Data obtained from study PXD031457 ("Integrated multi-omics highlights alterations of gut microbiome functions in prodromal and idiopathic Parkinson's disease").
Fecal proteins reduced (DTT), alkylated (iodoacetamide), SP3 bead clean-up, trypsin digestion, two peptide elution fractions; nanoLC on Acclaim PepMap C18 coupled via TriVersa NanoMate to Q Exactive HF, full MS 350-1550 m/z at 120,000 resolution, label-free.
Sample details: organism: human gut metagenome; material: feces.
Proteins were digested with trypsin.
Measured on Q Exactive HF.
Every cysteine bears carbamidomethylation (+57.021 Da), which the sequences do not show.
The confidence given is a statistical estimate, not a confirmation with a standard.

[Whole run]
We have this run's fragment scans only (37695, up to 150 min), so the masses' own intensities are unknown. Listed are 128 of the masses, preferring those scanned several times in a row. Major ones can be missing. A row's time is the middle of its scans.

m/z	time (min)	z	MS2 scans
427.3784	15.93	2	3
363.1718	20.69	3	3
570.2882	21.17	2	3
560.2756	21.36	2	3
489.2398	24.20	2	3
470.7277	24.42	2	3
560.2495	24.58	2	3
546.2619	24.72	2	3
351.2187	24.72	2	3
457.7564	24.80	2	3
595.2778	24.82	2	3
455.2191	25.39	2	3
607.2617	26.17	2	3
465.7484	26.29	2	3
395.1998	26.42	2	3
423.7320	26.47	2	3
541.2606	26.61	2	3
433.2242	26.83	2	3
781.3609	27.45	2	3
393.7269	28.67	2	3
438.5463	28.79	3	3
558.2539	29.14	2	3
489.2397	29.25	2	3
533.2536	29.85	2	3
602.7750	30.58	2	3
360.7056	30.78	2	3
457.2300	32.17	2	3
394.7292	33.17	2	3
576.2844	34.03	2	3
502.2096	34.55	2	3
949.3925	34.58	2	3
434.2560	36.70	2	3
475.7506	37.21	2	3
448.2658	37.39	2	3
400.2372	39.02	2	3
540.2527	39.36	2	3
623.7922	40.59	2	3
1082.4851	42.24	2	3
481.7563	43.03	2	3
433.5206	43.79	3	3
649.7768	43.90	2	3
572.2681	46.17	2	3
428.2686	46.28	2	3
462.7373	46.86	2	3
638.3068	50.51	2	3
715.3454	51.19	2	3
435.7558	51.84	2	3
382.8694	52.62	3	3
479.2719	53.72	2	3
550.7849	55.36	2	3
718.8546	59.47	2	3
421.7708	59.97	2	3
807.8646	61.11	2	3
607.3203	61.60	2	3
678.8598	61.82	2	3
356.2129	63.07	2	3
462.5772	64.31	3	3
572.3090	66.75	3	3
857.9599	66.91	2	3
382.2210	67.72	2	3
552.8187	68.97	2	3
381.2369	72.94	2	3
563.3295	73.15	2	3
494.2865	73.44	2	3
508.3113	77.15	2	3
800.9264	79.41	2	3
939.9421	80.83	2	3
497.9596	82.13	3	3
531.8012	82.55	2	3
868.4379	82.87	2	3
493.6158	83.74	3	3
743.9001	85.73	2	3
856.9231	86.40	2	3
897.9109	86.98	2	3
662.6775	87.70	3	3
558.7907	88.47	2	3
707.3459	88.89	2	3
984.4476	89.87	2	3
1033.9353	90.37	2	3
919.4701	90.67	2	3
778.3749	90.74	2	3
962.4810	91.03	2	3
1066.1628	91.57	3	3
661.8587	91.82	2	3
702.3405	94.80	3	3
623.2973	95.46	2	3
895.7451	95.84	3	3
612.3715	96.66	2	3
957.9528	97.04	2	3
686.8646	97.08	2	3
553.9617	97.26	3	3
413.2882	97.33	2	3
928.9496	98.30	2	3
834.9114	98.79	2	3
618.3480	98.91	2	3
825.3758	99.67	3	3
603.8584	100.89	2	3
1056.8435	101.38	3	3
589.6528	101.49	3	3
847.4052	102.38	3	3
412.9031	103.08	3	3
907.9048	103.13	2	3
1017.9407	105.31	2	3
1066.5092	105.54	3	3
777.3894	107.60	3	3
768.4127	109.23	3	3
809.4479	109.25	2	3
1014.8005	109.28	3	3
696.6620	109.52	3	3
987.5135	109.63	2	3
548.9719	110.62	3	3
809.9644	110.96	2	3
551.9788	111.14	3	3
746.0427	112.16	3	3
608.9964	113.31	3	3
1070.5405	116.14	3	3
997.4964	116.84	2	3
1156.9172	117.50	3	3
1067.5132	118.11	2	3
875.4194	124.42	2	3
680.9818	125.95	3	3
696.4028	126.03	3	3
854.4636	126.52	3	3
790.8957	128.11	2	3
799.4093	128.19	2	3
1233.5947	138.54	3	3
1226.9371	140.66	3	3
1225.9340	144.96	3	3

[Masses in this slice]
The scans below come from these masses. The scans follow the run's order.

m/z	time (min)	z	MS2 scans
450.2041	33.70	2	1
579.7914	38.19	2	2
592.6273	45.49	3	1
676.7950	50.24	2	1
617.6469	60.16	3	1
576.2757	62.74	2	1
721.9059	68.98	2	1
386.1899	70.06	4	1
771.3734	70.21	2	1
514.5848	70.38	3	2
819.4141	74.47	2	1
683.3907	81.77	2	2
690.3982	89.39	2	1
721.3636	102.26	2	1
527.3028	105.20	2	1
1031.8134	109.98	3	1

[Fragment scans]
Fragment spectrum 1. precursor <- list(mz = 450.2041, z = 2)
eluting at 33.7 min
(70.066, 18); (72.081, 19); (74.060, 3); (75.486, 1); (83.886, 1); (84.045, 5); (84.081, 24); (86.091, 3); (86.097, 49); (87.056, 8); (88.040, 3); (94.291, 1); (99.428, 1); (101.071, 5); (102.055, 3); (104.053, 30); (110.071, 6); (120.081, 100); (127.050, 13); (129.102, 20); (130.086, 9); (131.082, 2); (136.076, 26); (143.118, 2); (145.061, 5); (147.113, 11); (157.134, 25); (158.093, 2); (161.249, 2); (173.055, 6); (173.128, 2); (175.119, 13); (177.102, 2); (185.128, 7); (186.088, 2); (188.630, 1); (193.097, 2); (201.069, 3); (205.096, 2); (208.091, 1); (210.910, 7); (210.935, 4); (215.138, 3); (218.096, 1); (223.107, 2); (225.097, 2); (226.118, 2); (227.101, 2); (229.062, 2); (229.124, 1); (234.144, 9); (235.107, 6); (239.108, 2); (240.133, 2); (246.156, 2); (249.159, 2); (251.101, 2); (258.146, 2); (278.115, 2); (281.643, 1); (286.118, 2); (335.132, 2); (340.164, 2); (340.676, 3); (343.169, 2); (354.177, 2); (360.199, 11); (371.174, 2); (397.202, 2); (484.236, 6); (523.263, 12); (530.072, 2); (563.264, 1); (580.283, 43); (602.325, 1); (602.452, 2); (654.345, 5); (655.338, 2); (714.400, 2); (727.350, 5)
Annotated peaks:
* 87.056 = imm. N
* 88.040 = imm. D
* 120.081 = imm. F
* 136.076 = imm. Y
* 145.061 = a2+
* 158.093 = y1-NH3+
* 173.055 = b2+
* 175.119 = y1+
* 246.156 = y2+
* 335.132 = internal GYN
* 343.169 = y3-NH3+
* 360.199 = y3+
* 523.263 = y4+
* 580.283 = y5+
* 727.350 = y6+
Leading candidate: GDFGYNAR
How sure: almost certain, 99%
Runners-up: none found

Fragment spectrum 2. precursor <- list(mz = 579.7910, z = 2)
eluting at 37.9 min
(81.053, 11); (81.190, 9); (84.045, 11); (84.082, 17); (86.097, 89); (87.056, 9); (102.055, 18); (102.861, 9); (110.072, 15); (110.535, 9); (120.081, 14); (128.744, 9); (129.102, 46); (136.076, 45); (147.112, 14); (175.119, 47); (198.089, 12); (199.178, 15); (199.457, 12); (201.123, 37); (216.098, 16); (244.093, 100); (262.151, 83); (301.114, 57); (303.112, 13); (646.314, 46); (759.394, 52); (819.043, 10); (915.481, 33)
Annotated peaks:
* 84.045 = imm. E-H2O
* 86.097 = imm. L/I
* 87.056 = a1+
* 102.055 = imm. E
* 175.119 = y1+
* 216.098 = a2+
* 244.093 = b2+
* 262.151 = y2+
* 301.114 = b3+
* 646.314 = y6+
* 759.394 = y7+
* 915.481 = y9+
Leading candidate: NEGVLATPDSR
How sure: almost certain, 99%
Runners-up: none found

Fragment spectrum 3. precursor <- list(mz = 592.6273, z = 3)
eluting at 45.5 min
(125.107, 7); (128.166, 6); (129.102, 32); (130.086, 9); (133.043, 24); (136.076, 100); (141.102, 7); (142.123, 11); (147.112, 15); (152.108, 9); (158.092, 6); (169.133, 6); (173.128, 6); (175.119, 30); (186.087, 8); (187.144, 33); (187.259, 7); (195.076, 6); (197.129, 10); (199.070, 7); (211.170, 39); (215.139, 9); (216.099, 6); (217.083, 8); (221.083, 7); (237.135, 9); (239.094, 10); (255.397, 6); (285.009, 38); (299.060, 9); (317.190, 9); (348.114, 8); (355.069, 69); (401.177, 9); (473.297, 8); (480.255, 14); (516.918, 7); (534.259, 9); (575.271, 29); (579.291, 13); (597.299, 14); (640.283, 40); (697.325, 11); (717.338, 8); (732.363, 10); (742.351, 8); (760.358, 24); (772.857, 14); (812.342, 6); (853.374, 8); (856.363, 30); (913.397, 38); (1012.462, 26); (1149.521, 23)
Annotated peaks:
* 136.076 = imm. Y
* 158.092 = y1-NH3+
* 175.119 = y1+
* 187.144 = a2+
* 197.129 = b2-H2O+
* 215.139 = b2+
* 534.259 = y5+
* 575.271 = y10++
* 697.325 = y6+
* 717.338 = y13++
* 772.857 = y14-NH3++
* 812.342 = y7+
* 913.397 = y8+
* 1012.462 = y9+
* 1149.521 = y10+
Leading candidate: LTQGQVHVTDYSNASR
How sure: almost certain, 99%
Runners-up: none found

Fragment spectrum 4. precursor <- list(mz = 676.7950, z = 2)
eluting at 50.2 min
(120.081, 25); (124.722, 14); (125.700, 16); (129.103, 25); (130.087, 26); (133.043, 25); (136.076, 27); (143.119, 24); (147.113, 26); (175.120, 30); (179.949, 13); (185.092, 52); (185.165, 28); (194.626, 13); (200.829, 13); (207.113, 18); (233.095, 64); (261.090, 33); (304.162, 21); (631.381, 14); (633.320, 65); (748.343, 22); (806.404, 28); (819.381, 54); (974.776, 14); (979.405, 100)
Annotated peaks: none made
Leading candidate: unknown

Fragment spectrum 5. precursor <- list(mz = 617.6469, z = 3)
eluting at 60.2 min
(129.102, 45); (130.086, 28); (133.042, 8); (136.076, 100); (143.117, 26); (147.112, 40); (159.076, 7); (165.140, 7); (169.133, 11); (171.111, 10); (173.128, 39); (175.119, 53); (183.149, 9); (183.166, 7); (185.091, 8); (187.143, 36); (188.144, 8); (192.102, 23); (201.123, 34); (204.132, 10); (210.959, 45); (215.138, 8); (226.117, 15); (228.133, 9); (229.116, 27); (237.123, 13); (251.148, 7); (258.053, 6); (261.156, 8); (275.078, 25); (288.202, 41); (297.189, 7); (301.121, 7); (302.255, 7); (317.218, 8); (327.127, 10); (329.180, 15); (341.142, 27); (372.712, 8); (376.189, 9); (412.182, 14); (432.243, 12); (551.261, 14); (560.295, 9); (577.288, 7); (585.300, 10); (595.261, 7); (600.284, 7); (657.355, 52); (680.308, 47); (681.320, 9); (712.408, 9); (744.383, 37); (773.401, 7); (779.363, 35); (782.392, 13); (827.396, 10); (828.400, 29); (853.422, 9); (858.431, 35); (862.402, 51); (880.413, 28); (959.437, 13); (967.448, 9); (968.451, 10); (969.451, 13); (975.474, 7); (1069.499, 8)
Annotated peaks:
* 129.102 = y1-H2O+
* 130.086 = y1-NH3+
* 147.112 = y1+
* 317.218 = y3+
* 329.180 = y6++
* 341.142 = internal PQD
* 412.182 = internal PQDA
* 432.243 = y4+
* 551.261 = b5+
* 560.295 = y5+
* 657.355 = y6+
* 680.308 = b6+
* 744.383 = y7+
* 779.363 = b7+
* 858.431 = y8+
* 862.402 = b8-H2O+
* 880.413 = b8+
* 975.474 = b9-H2O+
Leading candidate: DGQLHEVTINSPQDAVK
How sure: almost certain, 99%
Runners-up: none found

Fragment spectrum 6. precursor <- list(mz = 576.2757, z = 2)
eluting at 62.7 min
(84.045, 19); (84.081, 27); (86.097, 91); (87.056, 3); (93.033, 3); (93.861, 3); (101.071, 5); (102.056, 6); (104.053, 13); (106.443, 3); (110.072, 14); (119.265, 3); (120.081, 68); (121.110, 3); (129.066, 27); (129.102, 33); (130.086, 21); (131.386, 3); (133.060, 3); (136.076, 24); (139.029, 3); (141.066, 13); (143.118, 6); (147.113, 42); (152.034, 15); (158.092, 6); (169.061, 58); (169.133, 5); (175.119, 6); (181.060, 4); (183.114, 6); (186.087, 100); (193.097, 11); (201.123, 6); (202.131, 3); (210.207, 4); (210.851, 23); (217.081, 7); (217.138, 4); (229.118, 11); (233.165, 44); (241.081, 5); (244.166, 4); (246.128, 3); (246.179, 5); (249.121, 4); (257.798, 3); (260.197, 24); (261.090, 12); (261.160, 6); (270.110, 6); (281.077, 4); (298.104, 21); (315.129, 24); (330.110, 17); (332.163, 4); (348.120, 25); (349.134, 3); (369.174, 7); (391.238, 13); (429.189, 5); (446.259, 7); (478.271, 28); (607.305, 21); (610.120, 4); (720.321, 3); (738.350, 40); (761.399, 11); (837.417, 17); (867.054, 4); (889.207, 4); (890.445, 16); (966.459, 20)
Annotated peaks:
* 84.045 = imm. E-H2O
* 84.081 = imm. K-NH3
* 86.097 = imm. L/I
* 101.071 = imm. Q
* 102.056 = imm. E
* 104.053 = imm. M
* 129.102 = y1-H2O+
* 130.086 = y1-NH3+
* 147.113 = y1+
* 158.092 = a2+
* 169.061 = b2-NH3+
* 186.087 = b2+
* 201.123 = internal EV-CO
* 217.081 = internal ES
* 229.118 = internal EV
* 260.197 = y2+
* 261.090 = internal ME
* 298.104 = b3-NH3+
* 315.129 = b3+
* 330.110 = internal MES-H2O
* 332.163 = internal SML
* 348.120 = internal MES
* 391.238 = y3+
* 478.271 = y4+
* 607.305 = y5+
* 738.350 = y6+
* 837.417 = y7+
* 966.459 = y8+
Leading candidate: GQEVMESMLK
How sure: almost certain, 99%
Runners-up: none found

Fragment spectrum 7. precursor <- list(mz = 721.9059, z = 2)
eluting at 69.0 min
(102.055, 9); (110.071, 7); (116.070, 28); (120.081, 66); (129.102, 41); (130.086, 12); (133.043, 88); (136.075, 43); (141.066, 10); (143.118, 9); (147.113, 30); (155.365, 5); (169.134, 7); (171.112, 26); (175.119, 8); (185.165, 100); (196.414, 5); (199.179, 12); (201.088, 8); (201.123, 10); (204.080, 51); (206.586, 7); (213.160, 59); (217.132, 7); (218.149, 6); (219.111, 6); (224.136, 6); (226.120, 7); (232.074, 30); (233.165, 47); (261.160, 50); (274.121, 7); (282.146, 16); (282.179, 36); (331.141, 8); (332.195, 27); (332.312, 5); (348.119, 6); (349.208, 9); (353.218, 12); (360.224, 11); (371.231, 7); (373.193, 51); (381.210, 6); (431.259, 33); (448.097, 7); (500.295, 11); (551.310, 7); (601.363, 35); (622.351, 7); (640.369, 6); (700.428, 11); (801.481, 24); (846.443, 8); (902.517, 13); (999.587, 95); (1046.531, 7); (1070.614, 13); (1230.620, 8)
Annotated peaks:
* 129.102 = y1-H2O+
* 130.086 = y1-NH3+
* 133.043 = imm. C(cam)
* 143.118 = internal GI-CO
* 147.113 = y1+
* 171.112 = internal GI
* 185.165 = a2+
* 201.123 = y2-NH3+
* 204.080 = internal CA-CO
* 213.160 = b2+
* 218.149 = y2+
* 232.074 = internal CA
* 274.121 = internal IC
* 360.224 = y4+
* 371.231 = internal TVGI
* 373.193 = b3+
* 431.259 = y5+
* 500.295 = y11++
* 601.363 = y7+
* 700.428 = y8+
* 801.481 = y9+
* 902.517 = y10+
* 999.587 = y11+
* 1070.614 = y12+
Leading candidate: VICAPTTVGIAAAAK
How sure: almost certain, 99%
Runners-up: none found

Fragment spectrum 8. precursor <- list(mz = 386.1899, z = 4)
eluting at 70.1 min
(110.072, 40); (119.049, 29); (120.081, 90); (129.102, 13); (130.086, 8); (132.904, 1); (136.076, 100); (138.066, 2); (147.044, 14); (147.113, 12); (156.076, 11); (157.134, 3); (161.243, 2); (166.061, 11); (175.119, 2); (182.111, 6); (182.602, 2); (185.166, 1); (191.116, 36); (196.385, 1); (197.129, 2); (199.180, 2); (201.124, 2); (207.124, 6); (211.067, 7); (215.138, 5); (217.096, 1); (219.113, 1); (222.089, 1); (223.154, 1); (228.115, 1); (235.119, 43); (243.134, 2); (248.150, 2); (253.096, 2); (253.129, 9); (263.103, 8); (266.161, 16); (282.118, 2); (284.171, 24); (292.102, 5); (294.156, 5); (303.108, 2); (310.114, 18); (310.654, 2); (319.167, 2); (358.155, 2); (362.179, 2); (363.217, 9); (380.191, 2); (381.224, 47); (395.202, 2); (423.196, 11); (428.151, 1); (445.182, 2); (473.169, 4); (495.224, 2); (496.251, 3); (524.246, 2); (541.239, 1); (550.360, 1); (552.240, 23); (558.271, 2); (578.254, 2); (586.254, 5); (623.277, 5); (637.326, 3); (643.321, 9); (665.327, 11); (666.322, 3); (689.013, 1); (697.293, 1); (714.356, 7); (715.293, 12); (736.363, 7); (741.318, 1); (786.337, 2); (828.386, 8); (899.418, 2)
Annotated peaks:
* 110.072 = imm. H
* 120.081 = imm. F
* 129.102 = y1-H2O+
* 130.086 = y1-NH3+
* 136.076 = imm. Y
* 147.113 = y1+
* 182.602 = y3-NH3++
* 191.116 = y3++
* 207.124 = internal PH-CO
* 215.138 = internal IE-CO
* 219.113 = internal AF
* 235.119 = internal PH
* 243.134 = internal IE
* 263.103 = internal FD
* 266.161 = y2-H2O+
* 284.171 = y2+
* 310.114 = internal GDH
* 358.155 = b6++
* 362.179 = internal HIE-H2O
* 380.191 = internal HIE
* 381.224 = y3+
* 423.196 = internal GDHI
* 496.251 = y4+
* 643.321 = y5+
* 697.293 = b6-H2O+
* 714.356 = y6+
* 828.386 = b7+
* 899.418 = b8+
Leading candidate: YGDHIELAFDPHK
How sure: almost certain, 99%
Runners-up: none found

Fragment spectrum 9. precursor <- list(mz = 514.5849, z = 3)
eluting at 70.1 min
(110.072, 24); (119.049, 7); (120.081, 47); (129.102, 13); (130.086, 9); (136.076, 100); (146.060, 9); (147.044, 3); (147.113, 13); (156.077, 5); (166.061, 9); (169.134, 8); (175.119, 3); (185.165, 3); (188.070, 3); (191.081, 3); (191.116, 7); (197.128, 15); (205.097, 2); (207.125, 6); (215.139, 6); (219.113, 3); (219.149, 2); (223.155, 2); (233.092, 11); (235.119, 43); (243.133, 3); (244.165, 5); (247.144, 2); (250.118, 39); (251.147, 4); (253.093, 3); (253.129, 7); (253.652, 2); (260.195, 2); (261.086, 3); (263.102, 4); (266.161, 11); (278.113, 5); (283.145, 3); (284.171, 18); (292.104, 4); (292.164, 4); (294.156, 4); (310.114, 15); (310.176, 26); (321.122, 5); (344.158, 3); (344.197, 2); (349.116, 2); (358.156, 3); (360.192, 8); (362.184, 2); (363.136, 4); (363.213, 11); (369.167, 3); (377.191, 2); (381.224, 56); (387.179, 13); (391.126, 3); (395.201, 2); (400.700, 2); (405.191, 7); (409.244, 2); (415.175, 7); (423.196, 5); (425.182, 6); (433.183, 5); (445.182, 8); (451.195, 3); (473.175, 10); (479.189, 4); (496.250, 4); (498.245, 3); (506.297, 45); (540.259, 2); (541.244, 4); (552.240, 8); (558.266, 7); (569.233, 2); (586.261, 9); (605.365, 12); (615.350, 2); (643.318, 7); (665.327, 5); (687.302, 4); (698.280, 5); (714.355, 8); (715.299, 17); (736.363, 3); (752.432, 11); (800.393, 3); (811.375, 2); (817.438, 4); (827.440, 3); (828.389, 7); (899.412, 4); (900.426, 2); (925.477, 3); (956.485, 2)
Same neutral mass as scan 8, at another charge and at about the same time. Recurring here: that scan's b8+, y1+, y2+, y3+, y3++, y4+, y5+ and y6+.
Annotated peaks:
* 110.072 = imm. H
* 120.081 = imm. F
* 129.102 = y1-H2O+
* 130.086 = y1-NH3+
* 136.076 = imm. Y
* 147.113 = y1+
* 191.116 = y3++
* 266.161 = y2-H2O+
* 284.171 = y2+
* 310.114 = internal GDH
* 358.156 = b6++
* 363.213 = y3-H2O+
* 381.224 = y3+
* 423.196 = internal GDHI
* 445.182 = a4+
* 473.175 = b4+
* 496.250 = y4+
* 558.266 = a5+
* 586.261 = b5+
* 643.318 = y5+
* 714.355 = y6+
* 715.299 = b6+
* 800.393 = a7+
* 827.440 = y7+
* 828.389 = b7+
* 899.412 = b8+
* 956.485 = y8+
Leading candidate: YGDHIELAFDPHK
How sure: almost certain, 99%
Runners-up: none found

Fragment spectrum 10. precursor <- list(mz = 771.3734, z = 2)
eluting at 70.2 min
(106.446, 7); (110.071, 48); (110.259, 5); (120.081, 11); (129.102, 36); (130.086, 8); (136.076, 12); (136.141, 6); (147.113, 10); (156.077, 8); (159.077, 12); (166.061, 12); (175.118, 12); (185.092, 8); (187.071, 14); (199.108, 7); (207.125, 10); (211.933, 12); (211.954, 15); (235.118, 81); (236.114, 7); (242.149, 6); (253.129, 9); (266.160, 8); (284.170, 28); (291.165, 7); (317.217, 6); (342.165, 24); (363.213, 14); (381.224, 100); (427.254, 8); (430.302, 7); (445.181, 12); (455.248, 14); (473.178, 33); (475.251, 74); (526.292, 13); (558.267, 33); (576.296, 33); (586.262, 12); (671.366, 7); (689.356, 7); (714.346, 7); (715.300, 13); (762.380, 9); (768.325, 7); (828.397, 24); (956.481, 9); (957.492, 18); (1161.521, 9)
Same neutral mass as scan 9, in a different charge state and at about the same time. The peaks in common include that scan's b4+, b5+, b6+, b7+, y1+, y2+, y3+ and y8+.
Annotated peaks:
* 110.071 = imm. H
* 120.081 = imm. F
* 129.102 = y1-H2O+
* 130.086 = y1-NH3+
* 136.076 = imm. Y
* 147.113 = y1+
* 266.160 = y2-H2O+
* 284.170 = y2+
* 363.213 = y3-H2O+
* 381.224 = y3+
* 427.254 = internal IELA
* 445.181 = a4+
* 473.178 = b4+
* 558.267 = a5+
* 586.262 = b5+
* 715.300 = b6+
* 828.397 = b7+
* 956.481 = y8+
* 1161.521 = b10+
Leading candidate: YGDHIELAFDPHK
How sure: almost certain, 99%
Runners-up: none found

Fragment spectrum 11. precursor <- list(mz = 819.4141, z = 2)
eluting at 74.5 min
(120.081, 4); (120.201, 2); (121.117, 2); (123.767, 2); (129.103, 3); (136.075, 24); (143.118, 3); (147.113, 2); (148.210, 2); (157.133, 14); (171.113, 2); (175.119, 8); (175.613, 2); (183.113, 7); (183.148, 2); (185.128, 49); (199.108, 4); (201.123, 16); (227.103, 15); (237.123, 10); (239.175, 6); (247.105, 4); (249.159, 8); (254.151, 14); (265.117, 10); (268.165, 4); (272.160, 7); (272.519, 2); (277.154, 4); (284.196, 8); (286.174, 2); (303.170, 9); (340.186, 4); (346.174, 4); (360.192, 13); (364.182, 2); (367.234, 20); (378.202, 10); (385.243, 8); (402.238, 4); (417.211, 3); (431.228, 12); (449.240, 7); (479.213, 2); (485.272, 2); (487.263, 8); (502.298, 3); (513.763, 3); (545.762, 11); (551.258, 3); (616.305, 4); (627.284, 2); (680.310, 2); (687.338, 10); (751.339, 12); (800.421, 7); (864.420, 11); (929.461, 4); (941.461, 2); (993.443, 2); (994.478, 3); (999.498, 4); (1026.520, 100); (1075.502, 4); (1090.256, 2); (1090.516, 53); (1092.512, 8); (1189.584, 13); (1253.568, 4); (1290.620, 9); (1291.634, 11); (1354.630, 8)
Annotated peaks:
* 136.075 = imm. Y
* 157.133 = a2+
* 175.119 = y1+
* 185.128 = b2+
* 254.151 = internal AVT-H2O
* 272.160 = internal AVT
* 284.196 = b3+
* 340.186 = internal PEI
* 367.234 = b4-H2O+
* 385.243 = b4+
* 487.263 = y4-CH4SO+
* 513.763 = y9-CH4SO++
* 545.762 = y9++
* 551.258 = y4+
* 616.305 = y5-CH4SO+
* 687.338 = y6-CH4SO+
* 751.339 = y6+
* 800.421 = y7-CH4SO+
* 864.420 = y7+
* 929.461 = y8-CH4SO+
* 1026.520 = y9-CH4SO+
* 1090.516 = y9+
* 1189.584 = y10-CH4SO+
* 1253.568 = y10+
* 1290.620 = y11-CH4SO+
* 1291.634 = y11-CH4SO+ isotope
* 1354.630 = y11+
Leading candidate: LAVTYPEIAEM(ox)QTR
How sure: almost certain, 99%
Runners-up: none found

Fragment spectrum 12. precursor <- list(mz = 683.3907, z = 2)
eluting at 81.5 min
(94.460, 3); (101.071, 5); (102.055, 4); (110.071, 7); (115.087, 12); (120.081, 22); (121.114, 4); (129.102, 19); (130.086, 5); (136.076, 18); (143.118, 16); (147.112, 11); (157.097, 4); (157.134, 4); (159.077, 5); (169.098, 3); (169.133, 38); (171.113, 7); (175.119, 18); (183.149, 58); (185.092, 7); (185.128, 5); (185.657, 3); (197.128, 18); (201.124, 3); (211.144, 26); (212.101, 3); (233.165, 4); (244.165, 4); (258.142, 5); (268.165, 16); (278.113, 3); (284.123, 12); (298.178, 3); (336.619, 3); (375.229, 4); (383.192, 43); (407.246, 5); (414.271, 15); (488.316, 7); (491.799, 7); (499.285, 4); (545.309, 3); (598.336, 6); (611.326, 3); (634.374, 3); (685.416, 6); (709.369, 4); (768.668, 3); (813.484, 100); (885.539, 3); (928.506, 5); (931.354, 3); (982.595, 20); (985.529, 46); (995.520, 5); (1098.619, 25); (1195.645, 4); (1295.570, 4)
Annotated peaks:
* 102.055 = imm. E
* 143.118 = a2+
* 171.113 = b2+
* 175.119 = y1+
* 268.165 = b3+
* 375.229 = y3+
* 383.192 = internal PLGD
* 407.246 = y7++
* 598.336 = y11++
* 813.484 = y7+
* 928.506 = y8+
* 985.529 = y9+
* 1098.619 = y10+
Leading candidate: VAPLGDPIEVTVR
How sure: almost certain, 99%
Runners-up: none found

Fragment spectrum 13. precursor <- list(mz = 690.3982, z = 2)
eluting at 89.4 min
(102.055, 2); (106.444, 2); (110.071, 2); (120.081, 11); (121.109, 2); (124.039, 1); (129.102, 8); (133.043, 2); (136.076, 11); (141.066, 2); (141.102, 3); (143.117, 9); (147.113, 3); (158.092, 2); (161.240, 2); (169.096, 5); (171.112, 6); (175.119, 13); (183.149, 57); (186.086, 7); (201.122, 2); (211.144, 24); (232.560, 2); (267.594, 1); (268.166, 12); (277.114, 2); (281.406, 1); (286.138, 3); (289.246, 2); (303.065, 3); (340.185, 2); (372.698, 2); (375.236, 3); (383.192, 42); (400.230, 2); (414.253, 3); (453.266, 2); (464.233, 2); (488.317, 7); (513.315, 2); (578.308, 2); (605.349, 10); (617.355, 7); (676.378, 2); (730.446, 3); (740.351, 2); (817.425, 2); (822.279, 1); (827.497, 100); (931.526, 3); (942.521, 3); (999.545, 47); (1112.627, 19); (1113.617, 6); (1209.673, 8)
Annotated peaks:
* 141.102 = internal AP-CO
* 143.117 = a2+
* 158.092 = y1-NH3+
* 169.096 = internal AP
* 171.112 = b2+
* 175.119 = y1+
* 183.149 = internal PL-CO
* 201.122 = internal VT
* 211.144 = internal PL
* 268.166 = b3+
* 286.138 = internal LGD
* 375.236 = y3+
* 383.192 = internal PLGD
* 414.253 = y7++
* 605.349 = y11++
* 617.355 = y5+
* 730.446 = y6+
* 827.497 = y7+
* 942.521 = y8+
* 999.545 = y9+
* 1112.627 = y10+
* 1209.673 = y11+
Leading candidate: VAPLGDPIE(me)VTVR
How sure: about even, 40%
Runners-up: none found

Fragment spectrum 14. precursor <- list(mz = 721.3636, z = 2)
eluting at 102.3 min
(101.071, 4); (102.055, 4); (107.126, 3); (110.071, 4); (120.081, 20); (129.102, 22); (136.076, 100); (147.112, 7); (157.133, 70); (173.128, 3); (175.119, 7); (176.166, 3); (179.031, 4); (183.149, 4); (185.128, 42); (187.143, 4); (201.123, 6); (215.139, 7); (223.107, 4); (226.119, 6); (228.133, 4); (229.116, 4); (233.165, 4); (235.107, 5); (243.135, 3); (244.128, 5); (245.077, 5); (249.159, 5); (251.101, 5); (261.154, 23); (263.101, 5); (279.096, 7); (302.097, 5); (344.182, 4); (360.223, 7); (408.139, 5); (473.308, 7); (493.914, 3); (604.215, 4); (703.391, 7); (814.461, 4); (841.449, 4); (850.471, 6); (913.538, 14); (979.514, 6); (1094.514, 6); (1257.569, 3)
Annotated peaks:
* 102.055 = imm. E
* 120.081 = imm. F
* 129.102 = y1-H2O+
* 136.076 = imm. Y
* 147.112 = y1+
* 157.133 = a2+
* 185.128 = b2+
* 215.139 = internal EL-CO
* 243.135 = internal EL
* 244.128 = y2-NH3+
* 245.077 = internal DE
* 251.101 = internal YD-CO
* 261.154 = y2+
* 279.096 = internal YD
* 344.182 = internal TEL
* 360.223 = y3+
* 408.139 = internal YDE
* 473.308 = y4+
* 703.391 = y6+
* 850.471 = y7+
* 979.514 = y8+
Leading candidate: ALYDEFTELVNK
How sure: almost certain, 99%
Runners-up: none found

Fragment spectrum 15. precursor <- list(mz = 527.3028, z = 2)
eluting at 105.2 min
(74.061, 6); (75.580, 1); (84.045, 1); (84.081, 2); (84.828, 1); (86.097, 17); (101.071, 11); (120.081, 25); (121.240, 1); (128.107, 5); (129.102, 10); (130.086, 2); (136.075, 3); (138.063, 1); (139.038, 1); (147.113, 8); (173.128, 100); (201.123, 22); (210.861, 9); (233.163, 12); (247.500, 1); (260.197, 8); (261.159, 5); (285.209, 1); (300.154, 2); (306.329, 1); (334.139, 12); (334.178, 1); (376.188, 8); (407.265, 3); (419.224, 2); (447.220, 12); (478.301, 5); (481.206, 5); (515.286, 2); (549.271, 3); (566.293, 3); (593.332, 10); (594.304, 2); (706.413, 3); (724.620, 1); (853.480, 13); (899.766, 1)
Annotated peaks: none made
Leading candidate: unknown

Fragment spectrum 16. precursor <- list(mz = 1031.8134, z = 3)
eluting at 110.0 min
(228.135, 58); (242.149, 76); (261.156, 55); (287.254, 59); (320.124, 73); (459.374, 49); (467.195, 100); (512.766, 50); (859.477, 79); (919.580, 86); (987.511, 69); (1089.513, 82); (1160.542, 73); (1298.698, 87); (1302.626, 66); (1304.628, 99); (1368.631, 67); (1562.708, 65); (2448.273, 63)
Annotated peaks: none made
Leading candidate: no peptide assigned

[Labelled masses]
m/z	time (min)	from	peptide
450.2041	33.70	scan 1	GDFGYNAR
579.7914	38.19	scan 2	NEGVLATPDSR
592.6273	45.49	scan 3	LTQGQVHVTDYSNASR
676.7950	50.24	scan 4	unassigned
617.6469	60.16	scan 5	DGQLHEVTINSPQDAVK
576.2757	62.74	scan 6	GQEVMESMLK
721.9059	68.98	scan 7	VICAPTTVGIAAAAK
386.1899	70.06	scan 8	YGDHIELAFDPHK
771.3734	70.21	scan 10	YGDHIELAFDPHK
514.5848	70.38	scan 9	YGDHIELAFDPHK
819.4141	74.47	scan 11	LAVTYPEIAEM(ox)QTR
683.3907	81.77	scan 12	VAPLGDPIEVTVR
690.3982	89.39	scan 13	VAPLGDPIE(me)VTVR (only a guess)
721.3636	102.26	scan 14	ALYDEFTELVNK
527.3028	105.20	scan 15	unassigned
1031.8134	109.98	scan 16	unassigned